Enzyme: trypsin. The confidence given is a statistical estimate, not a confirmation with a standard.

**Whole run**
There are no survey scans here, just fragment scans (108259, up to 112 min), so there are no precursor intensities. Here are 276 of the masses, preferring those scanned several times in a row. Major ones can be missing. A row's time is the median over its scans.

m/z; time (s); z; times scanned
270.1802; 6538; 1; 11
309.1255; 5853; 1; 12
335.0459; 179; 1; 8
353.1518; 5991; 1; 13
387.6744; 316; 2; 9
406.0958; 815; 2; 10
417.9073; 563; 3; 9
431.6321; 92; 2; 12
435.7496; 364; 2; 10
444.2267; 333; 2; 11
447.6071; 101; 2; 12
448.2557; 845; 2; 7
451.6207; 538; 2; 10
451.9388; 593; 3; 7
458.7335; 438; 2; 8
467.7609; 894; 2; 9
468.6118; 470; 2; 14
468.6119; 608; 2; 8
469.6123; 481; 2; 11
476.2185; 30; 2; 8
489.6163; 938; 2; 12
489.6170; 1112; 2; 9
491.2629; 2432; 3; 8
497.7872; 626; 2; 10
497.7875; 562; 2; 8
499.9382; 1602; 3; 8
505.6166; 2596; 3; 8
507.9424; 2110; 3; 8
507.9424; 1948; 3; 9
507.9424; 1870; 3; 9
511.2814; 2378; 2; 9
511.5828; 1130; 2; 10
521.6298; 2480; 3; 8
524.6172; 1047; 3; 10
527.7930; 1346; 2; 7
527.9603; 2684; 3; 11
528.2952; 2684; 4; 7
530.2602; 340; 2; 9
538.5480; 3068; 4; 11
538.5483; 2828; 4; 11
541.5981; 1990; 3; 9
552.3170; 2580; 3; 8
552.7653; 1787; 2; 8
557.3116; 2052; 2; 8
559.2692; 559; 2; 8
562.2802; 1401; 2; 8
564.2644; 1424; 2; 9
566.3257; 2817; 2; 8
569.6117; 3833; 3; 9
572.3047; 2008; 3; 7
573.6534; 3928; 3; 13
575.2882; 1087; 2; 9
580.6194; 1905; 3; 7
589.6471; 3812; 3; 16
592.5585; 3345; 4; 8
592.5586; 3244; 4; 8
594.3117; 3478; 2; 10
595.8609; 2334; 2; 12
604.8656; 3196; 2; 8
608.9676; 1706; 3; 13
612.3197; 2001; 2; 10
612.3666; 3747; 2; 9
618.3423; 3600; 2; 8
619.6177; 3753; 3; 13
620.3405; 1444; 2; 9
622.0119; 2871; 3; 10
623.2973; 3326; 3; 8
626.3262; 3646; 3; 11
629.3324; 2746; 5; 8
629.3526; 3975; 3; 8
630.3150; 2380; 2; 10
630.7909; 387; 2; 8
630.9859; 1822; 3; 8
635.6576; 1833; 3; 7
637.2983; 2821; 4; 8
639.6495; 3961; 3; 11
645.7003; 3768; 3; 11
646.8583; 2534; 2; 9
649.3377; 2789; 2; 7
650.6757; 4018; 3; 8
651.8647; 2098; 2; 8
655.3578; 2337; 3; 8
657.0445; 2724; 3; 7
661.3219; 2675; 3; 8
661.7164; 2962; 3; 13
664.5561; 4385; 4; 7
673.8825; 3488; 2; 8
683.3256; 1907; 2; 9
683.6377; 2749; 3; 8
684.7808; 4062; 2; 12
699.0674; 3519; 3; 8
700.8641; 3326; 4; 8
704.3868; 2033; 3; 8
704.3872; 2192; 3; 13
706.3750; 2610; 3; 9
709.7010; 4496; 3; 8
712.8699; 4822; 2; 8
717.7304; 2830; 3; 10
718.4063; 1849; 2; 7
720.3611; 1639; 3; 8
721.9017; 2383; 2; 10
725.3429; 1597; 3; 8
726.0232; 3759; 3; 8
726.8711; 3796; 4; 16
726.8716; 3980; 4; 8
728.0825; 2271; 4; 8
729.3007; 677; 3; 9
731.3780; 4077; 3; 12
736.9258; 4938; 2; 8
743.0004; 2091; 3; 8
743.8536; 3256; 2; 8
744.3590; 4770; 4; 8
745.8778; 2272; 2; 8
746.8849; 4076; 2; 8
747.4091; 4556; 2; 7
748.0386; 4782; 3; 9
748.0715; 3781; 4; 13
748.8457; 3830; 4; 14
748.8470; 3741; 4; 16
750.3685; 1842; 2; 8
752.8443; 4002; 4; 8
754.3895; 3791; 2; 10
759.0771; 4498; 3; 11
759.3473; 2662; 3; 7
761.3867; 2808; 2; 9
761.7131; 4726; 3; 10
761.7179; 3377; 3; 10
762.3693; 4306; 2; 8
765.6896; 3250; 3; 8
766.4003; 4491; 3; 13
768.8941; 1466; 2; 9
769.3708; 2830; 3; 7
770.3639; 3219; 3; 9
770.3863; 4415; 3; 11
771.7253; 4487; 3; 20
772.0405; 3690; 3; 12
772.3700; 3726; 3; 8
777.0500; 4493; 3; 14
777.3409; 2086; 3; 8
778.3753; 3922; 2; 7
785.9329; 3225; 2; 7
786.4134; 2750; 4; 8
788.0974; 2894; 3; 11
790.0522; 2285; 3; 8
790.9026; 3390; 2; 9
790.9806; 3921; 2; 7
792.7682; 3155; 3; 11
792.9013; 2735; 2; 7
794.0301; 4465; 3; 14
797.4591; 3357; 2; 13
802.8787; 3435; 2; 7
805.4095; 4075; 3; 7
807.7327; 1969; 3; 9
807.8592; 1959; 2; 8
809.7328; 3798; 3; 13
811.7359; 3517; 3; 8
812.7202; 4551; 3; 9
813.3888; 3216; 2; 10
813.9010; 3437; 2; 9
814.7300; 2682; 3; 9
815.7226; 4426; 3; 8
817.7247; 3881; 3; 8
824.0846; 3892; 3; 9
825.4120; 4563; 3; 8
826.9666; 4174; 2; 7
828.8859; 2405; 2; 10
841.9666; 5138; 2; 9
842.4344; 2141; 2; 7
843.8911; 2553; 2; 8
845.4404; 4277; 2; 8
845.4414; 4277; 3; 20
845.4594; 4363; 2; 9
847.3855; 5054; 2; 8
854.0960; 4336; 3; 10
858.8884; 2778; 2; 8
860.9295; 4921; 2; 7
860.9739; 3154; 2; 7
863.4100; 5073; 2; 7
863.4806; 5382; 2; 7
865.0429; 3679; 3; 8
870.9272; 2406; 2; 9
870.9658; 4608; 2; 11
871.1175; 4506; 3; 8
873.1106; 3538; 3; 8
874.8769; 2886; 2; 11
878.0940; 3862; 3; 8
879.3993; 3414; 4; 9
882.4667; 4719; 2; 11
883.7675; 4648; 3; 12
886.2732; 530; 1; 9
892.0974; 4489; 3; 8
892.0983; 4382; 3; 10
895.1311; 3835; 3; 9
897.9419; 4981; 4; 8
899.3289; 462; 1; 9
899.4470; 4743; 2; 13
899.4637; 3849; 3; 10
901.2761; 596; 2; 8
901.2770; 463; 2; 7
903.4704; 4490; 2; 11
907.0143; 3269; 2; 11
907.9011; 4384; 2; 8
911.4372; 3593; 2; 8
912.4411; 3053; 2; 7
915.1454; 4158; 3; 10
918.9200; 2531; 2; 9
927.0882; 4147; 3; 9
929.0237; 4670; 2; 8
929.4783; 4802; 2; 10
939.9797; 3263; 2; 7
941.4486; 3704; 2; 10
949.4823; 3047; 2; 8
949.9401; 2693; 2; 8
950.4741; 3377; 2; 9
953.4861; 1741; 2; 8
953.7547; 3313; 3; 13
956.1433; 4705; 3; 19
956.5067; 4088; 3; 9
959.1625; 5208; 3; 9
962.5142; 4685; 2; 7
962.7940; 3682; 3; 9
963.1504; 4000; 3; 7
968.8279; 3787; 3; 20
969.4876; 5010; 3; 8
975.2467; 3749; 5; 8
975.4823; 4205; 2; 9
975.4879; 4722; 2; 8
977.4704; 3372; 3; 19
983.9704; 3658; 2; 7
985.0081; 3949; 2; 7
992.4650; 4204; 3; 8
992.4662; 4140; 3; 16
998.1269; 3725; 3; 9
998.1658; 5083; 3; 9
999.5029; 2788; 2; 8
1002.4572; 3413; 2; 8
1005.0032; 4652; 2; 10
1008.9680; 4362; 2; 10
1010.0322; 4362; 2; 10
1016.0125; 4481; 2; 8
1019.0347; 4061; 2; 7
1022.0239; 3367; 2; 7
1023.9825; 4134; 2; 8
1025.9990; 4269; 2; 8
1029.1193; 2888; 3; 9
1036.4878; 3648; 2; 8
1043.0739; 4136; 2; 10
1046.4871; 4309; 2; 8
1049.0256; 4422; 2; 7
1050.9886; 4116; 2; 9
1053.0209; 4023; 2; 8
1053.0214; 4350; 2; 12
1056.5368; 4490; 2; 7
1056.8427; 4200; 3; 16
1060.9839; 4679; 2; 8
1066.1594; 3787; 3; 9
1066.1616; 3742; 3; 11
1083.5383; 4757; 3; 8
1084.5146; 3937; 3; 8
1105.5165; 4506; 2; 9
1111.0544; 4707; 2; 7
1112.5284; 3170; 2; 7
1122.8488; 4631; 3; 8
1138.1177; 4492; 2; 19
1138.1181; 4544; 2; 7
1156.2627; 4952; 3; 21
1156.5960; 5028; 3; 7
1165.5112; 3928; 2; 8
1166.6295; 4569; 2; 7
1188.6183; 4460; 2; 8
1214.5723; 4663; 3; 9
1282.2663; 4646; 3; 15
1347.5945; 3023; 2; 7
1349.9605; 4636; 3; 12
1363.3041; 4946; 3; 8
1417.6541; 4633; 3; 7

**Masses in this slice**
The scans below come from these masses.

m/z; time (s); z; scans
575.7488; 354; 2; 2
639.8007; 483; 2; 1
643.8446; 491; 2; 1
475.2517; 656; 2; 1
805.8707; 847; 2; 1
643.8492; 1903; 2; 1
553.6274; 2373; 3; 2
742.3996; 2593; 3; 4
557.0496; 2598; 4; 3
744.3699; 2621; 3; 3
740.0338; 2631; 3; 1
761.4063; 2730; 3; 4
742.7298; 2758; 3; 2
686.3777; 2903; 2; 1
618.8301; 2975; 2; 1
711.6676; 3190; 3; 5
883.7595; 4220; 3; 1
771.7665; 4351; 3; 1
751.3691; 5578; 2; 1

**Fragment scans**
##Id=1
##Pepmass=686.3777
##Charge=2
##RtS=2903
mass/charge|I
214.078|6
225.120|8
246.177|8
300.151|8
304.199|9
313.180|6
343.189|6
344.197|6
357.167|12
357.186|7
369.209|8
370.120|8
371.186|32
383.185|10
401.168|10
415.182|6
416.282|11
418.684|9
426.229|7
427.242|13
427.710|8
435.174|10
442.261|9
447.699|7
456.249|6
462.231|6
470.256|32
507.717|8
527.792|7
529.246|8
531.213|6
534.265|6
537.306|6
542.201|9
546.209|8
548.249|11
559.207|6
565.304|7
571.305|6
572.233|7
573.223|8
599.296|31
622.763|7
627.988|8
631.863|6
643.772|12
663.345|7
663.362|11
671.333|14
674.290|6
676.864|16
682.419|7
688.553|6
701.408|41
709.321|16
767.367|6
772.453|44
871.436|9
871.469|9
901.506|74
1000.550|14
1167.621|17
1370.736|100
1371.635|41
Hits:
  IGAEVEAGDILVGK selected as M+1: 99%
Peak identities:
300.15 int. AEV
371.19 b4+
416.28 y4+
442.26 a5+
470.26 b5+
565.30 y11++
571.31 a6+
599.30 b6+
676.86 precursor-H2O++
701.41 y7+
772.45 y8+
901.51 y9+
1000.55 y10+
1167.62 b12+
1370.74 precursor+

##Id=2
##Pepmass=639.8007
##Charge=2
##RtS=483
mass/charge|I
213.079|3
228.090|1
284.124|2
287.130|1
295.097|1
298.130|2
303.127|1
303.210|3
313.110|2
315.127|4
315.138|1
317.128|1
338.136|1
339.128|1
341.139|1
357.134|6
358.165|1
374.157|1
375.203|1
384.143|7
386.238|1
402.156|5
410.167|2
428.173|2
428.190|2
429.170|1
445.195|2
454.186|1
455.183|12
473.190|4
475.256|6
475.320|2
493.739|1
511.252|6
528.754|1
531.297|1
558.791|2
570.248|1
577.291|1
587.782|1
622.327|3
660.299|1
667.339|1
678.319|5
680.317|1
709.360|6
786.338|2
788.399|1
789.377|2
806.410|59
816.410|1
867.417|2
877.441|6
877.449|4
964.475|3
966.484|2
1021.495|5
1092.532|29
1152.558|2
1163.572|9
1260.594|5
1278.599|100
Hits:
  DAAGSAPSFGDRK: 99%
Peak identities:
287.13 a4+
303.21 y2+
315.13 b4+
384.14 b5-H2O+
402.16 b5+
455.18 b6-H2O+
473.19 b6+
475.26 y4+
511.25 y10++
570.25 b7+
622.33 y5+
660.30 int. PSFGDR
709.36 y6+
786.34 b9-H2O+
788.40 y7-H2O+
789.38 y7-NH3+
806.41 y7+
877.45 y8+
964.48 y9+
1021.50 y10+
1092.53 y11+
1163.57 y12+
1278.60 precursor+

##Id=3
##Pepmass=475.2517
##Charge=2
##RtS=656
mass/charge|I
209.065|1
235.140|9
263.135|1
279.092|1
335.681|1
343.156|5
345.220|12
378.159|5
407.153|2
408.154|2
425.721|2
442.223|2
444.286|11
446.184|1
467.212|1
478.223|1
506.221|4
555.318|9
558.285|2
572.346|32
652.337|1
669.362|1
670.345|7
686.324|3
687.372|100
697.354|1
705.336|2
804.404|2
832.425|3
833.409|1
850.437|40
Hits:
  VYDQVVAR: 99%
Peak identities:
235.14 a2+
263.14 b2+
335.68 y6-NH3++
343.16 int. DQV
345.22 y3+
378.16 b3+
407.15 int. YDQ
425.72 y7++
442.22 int. DQVV
444.29 y4+
478.22 a4+
506.22 b4+
555.32 y5-NH3+
572.35 y5+
669.36 y6-H2O+
670.35 y6-NH3+
687.37 y6+
832.43 y7-H2O+
833.41 y7-NH3+
850.44 y7+

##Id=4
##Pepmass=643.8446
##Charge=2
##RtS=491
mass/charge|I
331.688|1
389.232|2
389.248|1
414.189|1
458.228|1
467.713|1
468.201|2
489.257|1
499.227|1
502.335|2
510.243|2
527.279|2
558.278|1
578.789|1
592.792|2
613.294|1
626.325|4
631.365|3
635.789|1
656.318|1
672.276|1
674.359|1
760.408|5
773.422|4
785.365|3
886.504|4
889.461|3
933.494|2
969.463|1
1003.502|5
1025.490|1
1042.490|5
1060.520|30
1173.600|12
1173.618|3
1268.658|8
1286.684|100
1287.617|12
Hits:
  LIGNEEEINKK: 99%
Peak identities:
389.25 y3+
502.34 y4+
510.24 b5-NH3+
527.28 b5+
578.79 y10-NH3++
631.37 y5+
656.32 b6+
760.41 y6+
785.37 b7+
889.46 y7+
1003.50 y8+
1042.49 y9-H2O+
1060.52 y9+
1173.62 y10+
1286.68 precursor+

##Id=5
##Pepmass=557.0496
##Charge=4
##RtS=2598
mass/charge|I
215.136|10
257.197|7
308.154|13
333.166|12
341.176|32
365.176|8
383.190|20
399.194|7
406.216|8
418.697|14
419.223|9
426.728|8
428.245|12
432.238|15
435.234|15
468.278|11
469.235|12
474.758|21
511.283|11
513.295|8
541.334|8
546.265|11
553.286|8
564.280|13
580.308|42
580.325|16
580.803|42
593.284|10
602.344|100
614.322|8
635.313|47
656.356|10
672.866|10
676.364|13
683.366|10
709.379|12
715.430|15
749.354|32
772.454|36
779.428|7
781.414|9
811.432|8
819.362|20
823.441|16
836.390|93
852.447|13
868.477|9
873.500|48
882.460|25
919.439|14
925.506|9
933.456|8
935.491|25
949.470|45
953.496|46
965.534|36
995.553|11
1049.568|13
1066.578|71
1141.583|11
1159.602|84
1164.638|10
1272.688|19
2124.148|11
Hits:
  TPDKLQQAALPLLSNAEC(cam)KK: 99%
Peak identities:
257.20 y2-H2O+
341.18 int. PDK
399.19 int. QQAA
406.22 b7++
418.70 y7++
428.25 int. LLSN
435.23 y3+
546.27 y4-H2O+
564.28 y4+
580.31 y10++
635.31 y5+
676.36 y18+++
683.37 b6+
749.35 y6+
811.43 b7+
819.36 y7-NH3+
836.39 y7+
882.46 b8+
925.51 a9+
935.49 b9-H2O+
949.47 y8+
953.50 b9+
1066.58 b10+
1141.58 y10-H2O+
1159.60 y10+
1272.69 y11+
2124.15 y19+

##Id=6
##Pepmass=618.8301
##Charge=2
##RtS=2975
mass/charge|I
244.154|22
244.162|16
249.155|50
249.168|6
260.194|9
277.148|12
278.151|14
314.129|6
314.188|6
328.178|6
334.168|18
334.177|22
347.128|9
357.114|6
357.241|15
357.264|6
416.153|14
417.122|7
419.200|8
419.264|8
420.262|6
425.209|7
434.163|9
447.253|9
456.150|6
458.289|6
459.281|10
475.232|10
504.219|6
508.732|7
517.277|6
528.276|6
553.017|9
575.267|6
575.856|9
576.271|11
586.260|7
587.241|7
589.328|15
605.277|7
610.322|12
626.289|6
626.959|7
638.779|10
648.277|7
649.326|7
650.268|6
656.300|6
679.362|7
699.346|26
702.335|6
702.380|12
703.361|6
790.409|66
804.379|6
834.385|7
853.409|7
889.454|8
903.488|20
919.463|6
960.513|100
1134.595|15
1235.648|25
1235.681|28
Hits:
  YIGISNMTIPK: 95%
Peak identities:
244.16 y2+
249.16 a2+
277.15 b2+
334.18 b3+
357.24 y3+
434.16 int. SNMT
447.25 b4+
458.29 y4+
589.33 y5+
610.32 precursor-NH3++
703.36 y6+
790.41 y7+
903.49 y8+
960.51 y9+

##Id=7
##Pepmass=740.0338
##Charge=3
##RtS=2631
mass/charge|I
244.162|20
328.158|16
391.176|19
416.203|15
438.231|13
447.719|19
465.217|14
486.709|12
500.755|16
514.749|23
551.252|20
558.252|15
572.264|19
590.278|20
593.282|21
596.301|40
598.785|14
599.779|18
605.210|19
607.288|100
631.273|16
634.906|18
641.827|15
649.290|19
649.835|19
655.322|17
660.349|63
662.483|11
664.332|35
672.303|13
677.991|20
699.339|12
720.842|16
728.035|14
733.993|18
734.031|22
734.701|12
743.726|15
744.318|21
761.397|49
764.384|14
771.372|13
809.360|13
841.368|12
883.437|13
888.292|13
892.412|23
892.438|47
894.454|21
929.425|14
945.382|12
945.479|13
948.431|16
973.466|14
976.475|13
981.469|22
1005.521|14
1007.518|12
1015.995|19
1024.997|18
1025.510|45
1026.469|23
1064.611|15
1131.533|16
Hits:
  GLSADGNDKAVNAIMTTDTVPK: 90%
Peak identities:
244.16 y2+
465.22 b10++
514.75 b11++
607.29 b13++
655.32 b14-NH3++
660.35 y6+
720.84 b15-NH3++
734.03 precursor-H2O+++
761.40 y7+
841.37 b9-NH3+
892.44 y8+
929.43 b10+
1005.52 y9+

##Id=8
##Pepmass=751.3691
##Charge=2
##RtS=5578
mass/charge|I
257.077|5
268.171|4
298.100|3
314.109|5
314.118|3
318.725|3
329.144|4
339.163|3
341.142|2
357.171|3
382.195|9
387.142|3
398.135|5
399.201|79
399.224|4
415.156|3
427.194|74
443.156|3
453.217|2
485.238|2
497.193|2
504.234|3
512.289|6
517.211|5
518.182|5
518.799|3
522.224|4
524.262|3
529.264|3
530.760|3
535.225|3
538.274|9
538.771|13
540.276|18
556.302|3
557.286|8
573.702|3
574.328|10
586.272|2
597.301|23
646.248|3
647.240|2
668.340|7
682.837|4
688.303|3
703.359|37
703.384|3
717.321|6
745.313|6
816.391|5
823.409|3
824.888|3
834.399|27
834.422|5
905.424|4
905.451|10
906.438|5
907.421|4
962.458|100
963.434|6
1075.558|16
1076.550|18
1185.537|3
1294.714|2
Hits:
  C(pyrocam)IGIIGAMEQEVAK: 70%
Peak identities:
314.12 b3+
427.19 b4+
453.22 y8++
512.29 a5+
529.26 y10-H2O++
538.27 y10++
540.28 b5+
556.30 y5-H2O+
557.29 y5-NH3+
574.33 y5+
597.30 b6+
668.34 b7+
703.36 y6+
816.39 y7-H2O+
834.40 y7+
905.45 y8+
962.46 y9+
1075.56 y10+
1185.54 b11+

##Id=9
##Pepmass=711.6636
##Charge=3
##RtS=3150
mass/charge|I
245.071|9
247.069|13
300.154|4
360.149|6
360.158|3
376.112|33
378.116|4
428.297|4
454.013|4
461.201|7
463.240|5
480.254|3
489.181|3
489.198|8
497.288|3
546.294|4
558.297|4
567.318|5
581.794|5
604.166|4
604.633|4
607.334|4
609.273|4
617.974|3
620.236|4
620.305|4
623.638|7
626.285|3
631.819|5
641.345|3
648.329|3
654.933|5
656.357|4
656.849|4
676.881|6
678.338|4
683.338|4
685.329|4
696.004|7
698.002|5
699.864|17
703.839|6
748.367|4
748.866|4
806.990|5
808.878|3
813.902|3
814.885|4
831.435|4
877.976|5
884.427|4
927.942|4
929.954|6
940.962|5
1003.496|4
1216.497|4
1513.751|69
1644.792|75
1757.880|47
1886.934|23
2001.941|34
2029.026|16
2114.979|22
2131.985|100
Hits:
  MDELMDSLNSHLDKISER: 90%
Peak identities:
247.07 b2+
360.16 int. LMD
376.11 b3+
461.20 a4+
489.20 b4+
620.24 b5+
656.36 y11++
699.86 y12++
748.37 y13-H2O++
748.87 y13-NH3++
813.90 y14-H2O++
1513.75 y13+
1644.79 y14+
1757.88 y15+
1886.93 y16+
2001.94 y17+

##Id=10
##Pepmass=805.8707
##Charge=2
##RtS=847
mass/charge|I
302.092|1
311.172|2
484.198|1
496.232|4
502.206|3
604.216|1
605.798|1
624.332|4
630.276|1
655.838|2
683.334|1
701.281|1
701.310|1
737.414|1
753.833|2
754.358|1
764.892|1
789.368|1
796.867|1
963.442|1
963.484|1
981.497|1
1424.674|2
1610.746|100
Hits:
  GEDVTQEDIKGEYK: 99%
Peak identities:
302.09 b3+
484.20 b5-H2O+
496.23 y4+
502.21 b5+
605.80 y10++
624.33 y5+
630.28 b6+
737.41 y6+
796.87 precursor-H2O++
963.48 y8-H2O+
981.50 y8+
1424.67 y12+
1610.75 precursor+

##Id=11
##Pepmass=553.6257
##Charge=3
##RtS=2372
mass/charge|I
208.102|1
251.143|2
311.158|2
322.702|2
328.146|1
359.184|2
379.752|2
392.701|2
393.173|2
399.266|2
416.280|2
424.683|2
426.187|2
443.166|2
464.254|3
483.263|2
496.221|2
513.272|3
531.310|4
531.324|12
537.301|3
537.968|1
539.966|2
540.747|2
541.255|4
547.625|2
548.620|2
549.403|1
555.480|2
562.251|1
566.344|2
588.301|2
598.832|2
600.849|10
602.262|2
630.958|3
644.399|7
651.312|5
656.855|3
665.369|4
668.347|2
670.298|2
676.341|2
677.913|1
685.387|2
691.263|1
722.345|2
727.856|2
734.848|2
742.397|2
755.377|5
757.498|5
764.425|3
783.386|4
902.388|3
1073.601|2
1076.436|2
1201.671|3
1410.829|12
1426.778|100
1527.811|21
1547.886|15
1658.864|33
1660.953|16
Hits:
  MTPEKADELIDKLR: 99%
Peak identities:
322.70 y5++
328.15 int. TPE
399.27 y3-NH3+
531.32 y4+
541.26 int. PEKAD
547.63 precursor-H2O+++
600.85 y10++
644.40 y5+
656.86 y11-NH3++
665.37 y11++
670.30 int. PEKADE
757.50 y6+
764.43 y13++
902.39 b8+
1426.78 y12+
1527.81 y13+
1658.86 precursor+

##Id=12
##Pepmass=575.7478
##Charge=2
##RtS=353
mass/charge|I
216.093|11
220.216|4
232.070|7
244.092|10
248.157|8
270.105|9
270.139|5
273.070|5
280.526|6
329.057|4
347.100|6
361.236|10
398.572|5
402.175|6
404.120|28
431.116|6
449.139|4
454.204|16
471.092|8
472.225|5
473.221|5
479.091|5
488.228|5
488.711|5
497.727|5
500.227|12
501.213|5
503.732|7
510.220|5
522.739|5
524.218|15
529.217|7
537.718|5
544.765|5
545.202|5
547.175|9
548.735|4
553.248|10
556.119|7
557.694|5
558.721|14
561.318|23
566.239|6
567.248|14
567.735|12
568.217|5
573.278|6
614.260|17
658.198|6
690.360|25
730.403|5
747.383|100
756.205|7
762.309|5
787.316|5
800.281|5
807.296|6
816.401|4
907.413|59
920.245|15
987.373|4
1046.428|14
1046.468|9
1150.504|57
Hits:
  NEC(cam)GEEALTK: 99%
Peak identities:
216.09 a2+
244.09 b2+
248.16 y2+
347.10 int. EC(cam)G
361.24 y3+
404.12 b3+
454.20 y8++
510.22 y9-NH3++
561.32 y5+
567.25 precursor-NH3++
690.36 y6+
747.38 y7+
907.41 y8+
987.37 b9-NH3+

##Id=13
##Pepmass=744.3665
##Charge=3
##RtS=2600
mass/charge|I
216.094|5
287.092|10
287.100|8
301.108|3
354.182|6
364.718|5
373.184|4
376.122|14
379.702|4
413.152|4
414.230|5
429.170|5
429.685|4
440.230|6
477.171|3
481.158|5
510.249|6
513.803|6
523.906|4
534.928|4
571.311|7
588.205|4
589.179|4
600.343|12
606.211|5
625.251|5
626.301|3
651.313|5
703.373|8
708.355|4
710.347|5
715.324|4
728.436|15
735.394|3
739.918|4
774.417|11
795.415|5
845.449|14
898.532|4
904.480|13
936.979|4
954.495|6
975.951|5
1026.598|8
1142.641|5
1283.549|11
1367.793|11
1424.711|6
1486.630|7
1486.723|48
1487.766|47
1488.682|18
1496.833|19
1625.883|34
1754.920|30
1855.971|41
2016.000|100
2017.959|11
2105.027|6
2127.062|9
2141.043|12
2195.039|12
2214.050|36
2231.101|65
Hits:
  SQC(cam)TEEELLDQGIKPNTIR: 99%
Peak identities:
216.09 b2+
364.72 y6++
376.12 b3+
477.17 b4+
513.80 y9++
571.31 y10++
588.21 b5-H2O+
589.18 b5-NH3+
600.34 y5+
606.21 b5+
728.44 y6+
739.92 y13-H2O++
898.53 y8+
1026.60 y9+
1367.79 y12+
1486.63 b13-NH3+
1496.83 y13+
1625.88 y14+
1754.92 y15+
1855.97 y16+
2016.00 y17+
2127.06 y18-NH3+

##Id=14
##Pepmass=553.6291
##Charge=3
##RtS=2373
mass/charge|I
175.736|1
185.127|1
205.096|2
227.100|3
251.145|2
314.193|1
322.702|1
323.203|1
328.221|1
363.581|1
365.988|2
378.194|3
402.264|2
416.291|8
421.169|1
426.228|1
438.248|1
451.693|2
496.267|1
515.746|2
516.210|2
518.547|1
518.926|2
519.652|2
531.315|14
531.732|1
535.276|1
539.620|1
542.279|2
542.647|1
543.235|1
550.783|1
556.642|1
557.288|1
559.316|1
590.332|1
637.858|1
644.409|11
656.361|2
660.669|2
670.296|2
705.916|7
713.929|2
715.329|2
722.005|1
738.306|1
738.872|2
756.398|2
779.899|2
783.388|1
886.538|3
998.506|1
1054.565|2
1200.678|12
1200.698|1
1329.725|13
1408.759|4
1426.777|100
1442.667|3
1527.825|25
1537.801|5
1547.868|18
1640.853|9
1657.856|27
Same precursor as scan 11 and at about the same time. Recurring here: that scan's y4+, y5+, y5++, y12+ and y13+.
Hits:
  MTPEKADELIDKLR: 99%
Peak identities:
205.10 a2+
227.10 int. PE
314.19 y5-NH3++
322.70 y5++
416.29 y3+
426.23 int. PEKA
451.69 b8++
531.32 y4+
644.41 y5+
656.36 y11-H2O++
670.30 int. PEKADE
886.54 y7+
1054.57 y9-H2O+
1200.70 y10+
1329.73 y11+
1408.76 y12-H2O+
1426.78 y12+
1527.83 y13+

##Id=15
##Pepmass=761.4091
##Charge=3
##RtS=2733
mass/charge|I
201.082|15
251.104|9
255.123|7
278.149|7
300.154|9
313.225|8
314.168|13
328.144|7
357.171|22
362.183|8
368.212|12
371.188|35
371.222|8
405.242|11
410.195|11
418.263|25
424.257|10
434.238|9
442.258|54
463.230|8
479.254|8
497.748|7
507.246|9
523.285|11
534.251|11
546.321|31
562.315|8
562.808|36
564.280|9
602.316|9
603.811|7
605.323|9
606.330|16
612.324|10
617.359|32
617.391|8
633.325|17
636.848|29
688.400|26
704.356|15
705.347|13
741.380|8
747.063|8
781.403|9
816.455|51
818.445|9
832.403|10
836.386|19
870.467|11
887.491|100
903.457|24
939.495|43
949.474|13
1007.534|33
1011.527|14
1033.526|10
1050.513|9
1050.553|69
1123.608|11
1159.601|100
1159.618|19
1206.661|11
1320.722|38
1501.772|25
Hits:
  (cam)-TPDKLQQAALPLLSNAEC(cam)KK: 20%
  TPD(cam)KLQQAALPLLSNAEC(cam)KK: 5%
Peak identities for the first candidate:
362.18 b6-NH3++
410.20 y7-NH3++
562.32 b10++
564.28 y4+
602.32 b11-NH3++
612.32 b5+
636.85 y11++
836.39 y7+
939.50 b8+
949.47 y8+
1123.61 b10+
1159.62 y10+

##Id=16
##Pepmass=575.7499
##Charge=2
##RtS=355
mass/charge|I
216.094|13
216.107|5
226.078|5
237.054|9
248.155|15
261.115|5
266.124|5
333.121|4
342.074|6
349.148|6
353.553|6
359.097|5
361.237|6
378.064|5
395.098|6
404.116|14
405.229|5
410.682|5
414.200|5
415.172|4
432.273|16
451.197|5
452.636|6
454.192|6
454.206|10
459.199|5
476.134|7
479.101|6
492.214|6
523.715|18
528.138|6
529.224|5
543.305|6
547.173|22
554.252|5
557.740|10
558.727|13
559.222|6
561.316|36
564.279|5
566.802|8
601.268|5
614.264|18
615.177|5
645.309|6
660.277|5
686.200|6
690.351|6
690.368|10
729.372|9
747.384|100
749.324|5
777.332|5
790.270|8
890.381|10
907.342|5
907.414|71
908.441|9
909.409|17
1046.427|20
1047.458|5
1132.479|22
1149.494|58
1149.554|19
Same precursor as scan 12 and at about the same time. The peaks in common include that scan's b3+, y2+, y3+, y5+, y6+, y7+, y8+ and y8++.
Hits:
  NEC(cam)GEEALTK: 99%
Peak identities:
216.09 a2+
226.08 b2-H2O+
248.16 y2+
361.24 y3+
404.12 b3+
432.27 y4+
454.21 y8++
543.31 y5-H2O+
561.32 y5+
690.37 y6+
729.37 y7-H2O+
747.38 y7+
790.27 b7+
890.38 y8-NH3+
907.41 y8+

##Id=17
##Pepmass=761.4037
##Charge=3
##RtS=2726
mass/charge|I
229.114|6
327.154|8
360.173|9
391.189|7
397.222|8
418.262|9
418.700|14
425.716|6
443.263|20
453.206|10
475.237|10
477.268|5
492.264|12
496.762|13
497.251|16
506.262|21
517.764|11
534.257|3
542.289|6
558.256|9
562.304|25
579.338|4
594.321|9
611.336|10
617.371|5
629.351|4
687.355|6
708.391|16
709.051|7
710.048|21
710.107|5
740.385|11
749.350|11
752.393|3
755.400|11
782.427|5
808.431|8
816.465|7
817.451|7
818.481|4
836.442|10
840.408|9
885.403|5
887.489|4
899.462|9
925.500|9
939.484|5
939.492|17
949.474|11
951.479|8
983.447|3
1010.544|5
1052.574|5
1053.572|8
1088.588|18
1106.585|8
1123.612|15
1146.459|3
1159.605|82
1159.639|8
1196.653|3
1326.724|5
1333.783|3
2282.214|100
Hits:
  (cam)-TPDKLQQAALPLLSNAEC(cam)KK: 30%
Peak identities:
418.70 y7++
425.72 b7-H2O++
475.24 y8++
496.76 b9-H2O++
497.25 b9-NH3++
562.30 b10++
594.32 b5-H2O+
740.39 b6+
749.35 y6+
755.40 precursor-H2O+++
939.49 b8+
949.47 y8+
1010.54 b9+
1053.57 y19-H2O++
1106.59 b10-NH3+
1123.61 b10+
1159.61 y10+
1326.72 y12-NH3+
2282.21 precursor+

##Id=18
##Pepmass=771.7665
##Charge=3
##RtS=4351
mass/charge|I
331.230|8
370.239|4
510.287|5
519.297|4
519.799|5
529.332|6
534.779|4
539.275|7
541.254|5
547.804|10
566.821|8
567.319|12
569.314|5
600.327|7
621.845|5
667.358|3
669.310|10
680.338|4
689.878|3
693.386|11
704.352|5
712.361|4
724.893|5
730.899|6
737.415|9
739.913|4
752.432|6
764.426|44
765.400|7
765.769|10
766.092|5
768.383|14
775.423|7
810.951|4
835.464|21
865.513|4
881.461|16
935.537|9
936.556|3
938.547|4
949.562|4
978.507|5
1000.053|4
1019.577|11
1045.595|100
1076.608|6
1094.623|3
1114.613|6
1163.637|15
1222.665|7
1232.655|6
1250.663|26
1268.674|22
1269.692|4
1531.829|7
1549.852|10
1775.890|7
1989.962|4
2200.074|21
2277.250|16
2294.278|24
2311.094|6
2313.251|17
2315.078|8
Hits:
  AKPDAVLGLATGSSPLAAYQALAK: 90%
Peak identities:
331.23 y3+
519.30 b11++
519.80 b11++ isotope
547.80 b12++
566.82 y11++
693.39 y6+
724.89 y15++
730.90 b16-H2O++
739.91 b16++
752.43 b8+
764.43 y7+
765.77 precursor-H2O+++
766.09 precursor-NH3+++
775.42 b17++
810.95 b18++
835.46 y8+
865.51 b9+
936.56 b10+
1000.05 y21-H2O++
1019.58 b11-H2O+
1045.60 y10+
1076.61 b12-H2O+
1094.62 b12+
1114.61 y11-H2O+
1163.64 b13-H2O+
1250.66 b14-H2O+
1268.67 b14+
1531.83 b17-H2O+
1549.85 b17+

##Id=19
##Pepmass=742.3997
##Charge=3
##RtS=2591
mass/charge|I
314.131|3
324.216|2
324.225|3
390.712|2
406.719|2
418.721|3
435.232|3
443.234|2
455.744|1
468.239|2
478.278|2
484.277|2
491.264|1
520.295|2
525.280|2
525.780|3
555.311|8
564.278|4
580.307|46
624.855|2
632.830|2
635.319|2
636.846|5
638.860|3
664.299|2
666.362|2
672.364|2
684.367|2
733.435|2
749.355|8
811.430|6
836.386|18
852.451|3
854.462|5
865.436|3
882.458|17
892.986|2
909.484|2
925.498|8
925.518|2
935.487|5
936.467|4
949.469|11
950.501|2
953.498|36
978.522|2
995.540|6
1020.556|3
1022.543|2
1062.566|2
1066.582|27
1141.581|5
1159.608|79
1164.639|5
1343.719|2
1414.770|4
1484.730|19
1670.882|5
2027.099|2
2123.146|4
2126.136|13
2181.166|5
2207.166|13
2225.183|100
The same neutral mass as scan 5, at another charge and at about the same time. Shared peaks include scan 5's y3+, y4+, y5+, y6+, y7+, y8+, y10+ and y10++.
Hits:
  TPDKLQQAALPLLSNAEC(cam)KK: 99%
Peak identities:
314.13 b3+
324.23 int. LPL
435.23 y3+
468.24 b9-H2O++
525.28 b10-NH3++
555.31 b5+
564.28 y4+
580.31 y10++
635.32 y5+
636.85 y11++
638.86 b12++
672.36 y12++
749.36 y6+
811.43 b7+
836.39 y7+
854.46 a8+
865.44 b8-NH3+
882.46 b8+
925.50 a9+
935.49 b9-H2O+
936.47 b9-NH3+
949.47 y8+
953.50 b9+
1062.57 y9+
1066.58 b10+
1141.58 y10-H2O+
1159.61 y10+
1343.72 y12+
1414.77 y13+
1670.88 y15+
2027.10 y18+
2225.18 precursor+

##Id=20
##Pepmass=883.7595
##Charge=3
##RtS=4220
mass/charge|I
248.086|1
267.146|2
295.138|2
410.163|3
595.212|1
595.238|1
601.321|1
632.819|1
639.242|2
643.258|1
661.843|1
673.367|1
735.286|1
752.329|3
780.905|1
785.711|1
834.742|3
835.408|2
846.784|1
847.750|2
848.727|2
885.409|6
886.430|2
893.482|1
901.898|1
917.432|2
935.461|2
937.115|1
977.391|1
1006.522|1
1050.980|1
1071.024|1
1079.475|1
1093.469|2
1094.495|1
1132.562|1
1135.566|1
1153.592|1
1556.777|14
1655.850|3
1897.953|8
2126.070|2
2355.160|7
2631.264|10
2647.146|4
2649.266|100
Hits:
  FFDNDINQVPTHC(cam)ITQGIGTIMK: 90%
Peak identities:
267.15 a2+
639.24 b5+
735.29 b6-NH3+
752.33 b6+
785.71 y21+++
834.74 y22+++
901.90 b15++
977.39 b8-NH3+
1050.98 b18++
1556.78 y14+
1655.85 y15+
1897.95 y17+
2126.07 y19+
2355.16 y21+
2649.27 precursor+

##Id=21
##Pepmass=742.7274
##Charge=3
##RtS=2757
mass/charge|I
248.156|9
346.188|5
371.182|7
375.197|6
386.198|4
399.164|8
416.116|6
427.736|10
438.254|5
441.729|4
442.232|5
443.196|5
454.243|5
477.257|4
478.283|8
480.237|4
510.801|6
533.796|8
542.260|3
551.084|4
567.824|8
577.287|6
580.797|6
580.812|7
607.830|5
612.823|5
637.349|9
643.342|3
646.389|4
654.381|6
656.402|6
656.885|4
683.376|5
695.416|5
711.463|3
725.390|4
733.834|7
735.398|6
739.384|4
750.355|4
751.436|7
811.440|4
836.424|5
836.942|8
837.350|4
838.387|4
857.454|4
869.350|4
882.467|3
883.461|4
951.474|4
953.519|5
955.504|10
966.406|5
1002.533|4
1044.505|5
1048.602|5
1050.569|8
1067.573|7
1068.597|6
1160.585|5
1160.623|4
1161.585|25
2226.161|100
Hits:
  TPDKLQQAALPLLSN(deam)AEC(cam)KK: 30%
Peak identities:
441.73 b8++
442.23 b4+
477.26 b9++
533.80 b10++
580.80 y10++
637.35 y11++
683.38 b6+
695.42 b13++
750.36 y6+
811.44 b7+
882.47 b8+
953.52 b9+
1048.60 b10-H2O+
1160.59 y10+

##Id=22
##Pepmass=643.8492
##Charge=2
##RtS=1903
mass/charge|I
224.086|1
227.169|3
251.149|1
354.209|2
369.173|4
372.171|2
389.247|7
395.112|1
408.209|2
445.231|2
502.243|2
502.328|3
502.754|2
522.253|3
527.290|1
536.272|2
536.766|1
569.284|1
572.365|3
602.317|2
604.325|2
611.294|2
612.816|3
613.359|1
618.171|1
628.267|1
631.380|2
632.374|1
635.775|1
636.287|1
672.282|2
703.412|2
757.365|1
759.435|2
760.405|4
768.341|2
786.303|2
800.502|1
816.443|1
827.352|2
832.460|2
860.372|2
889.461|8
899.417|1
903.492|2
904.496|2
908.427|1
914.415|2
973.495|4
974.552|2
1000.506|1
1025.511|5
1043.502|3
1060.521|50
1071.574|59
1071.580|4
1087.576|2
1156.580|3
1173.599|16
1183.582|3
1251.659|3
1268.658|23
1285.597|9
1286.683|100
Same precursor as scan 4, but 24 min later. Shared peaks include that scan's b5+, y3+, y4+, y5+, y6+, y7+, y9+ and y10+.
Hits:
  LIGNEEEINKK: 99%
Peak identities:
227.17 b2+
372.17 int. EEI
389.25 y3+
445.23 y7++
502.24 y8++
502.33 y4+
522.25 y9-NH3++
527.29 b5+
613.36 y5-H2O+
631.38 y5+
760.41 y6+
768.34 b7-NH3+
889.46 y7+
1043.50 y9-NH3+
1060.52 y9+
1156.58 y10-NH3+
1173.60 y10+
1286.68 precursor+

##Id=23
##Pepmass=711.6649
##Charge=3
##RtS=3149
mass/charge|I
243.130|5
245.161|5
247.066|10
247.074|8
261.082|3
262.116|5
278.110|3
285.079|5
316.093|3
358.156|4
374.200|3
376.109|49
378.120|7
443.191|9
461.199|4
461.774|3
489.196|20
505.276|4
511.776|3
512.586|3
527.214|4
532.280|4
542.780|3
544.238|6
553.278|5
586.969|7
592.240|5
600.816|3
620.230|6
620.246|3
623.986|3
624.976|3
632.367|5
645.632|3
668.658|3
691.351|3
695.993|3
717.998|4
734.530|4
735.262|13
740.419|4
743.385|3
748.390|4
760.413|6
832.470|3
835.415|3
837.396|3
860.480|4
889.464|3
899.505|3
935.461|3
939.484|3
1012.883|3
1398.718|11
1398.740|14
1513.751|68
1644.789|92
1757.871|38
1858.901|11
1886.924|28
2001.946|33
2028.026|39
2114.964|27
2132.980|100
The same precursor as scan 9 and at about the same time. The peaks in common include that scan's b3+, b4+, b5+, y13+, y14+, y15+, y16+ and y17+.
Hits:
  MDELMDSLNSHLDKISER: 99%
Peak identities:
243.13 int. EL
247.07 b2+
358.16 int. DEL
374.20 y6++
376.11 b3+
489.20 b4+
542.78 y9++
592.24 a5+
620.25 b5+
632.37 y5+
691.35 y12-NH3++
735.26 b6+
860.48 y7+
935.46 y16-NH3++
1398.74 y12+
1513.75 y13+
1644.79 y14+
1757.87 y15+
1886.92 y16+
2001.95 y17+
2132.98 precursor+

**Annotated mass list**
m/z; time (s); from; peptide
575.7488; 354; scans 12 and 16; NEC(cam)GEEALTK
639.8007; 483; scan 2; DAAGSAPSFGDRK
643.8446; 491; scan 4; LIGNEEEINKK
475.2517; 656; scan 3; VYDQVVAR
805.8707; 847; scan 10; GEDVTQEDIKGEYK
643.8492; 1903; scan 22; LIGNEEEINKK
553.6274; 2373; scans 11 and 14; MTPEKADELIDKLR
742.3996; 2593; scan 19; TPDKLQQAALPLLSNAEC(cam)KK
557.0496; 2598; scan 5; TPDKLQQAALPLLSNAEC(cam)KK
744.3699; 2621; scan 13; SQC(cam)TEEELLDQGIKPNTIR
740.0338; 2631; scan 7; GLSADGNDKAVNAIMTTDTVPK
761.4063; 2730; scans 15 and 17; (cam)-TPDKLQQAALPLLSNAEC(cam)KK (only a guess)
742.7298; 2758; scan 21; TPDKLQQAALPLLSN(deam)AEC(cam)KK (only a guess)
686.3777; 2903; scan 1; IGAEVEAGDILVGK selected as M+1
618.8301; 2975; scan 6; YIGISNMTIPK
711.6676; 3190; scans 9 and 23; MDELMDSLNSHLDKISER
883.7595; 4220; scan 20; FFDNDINQVPTHC(cam)ITQGIGTIMK
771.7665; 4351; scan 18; AKPDAVLGLATGSSPLAAYQALAK
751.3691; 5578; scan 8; C(pyrocam)IGIIGAMEQEVAK (uncertain)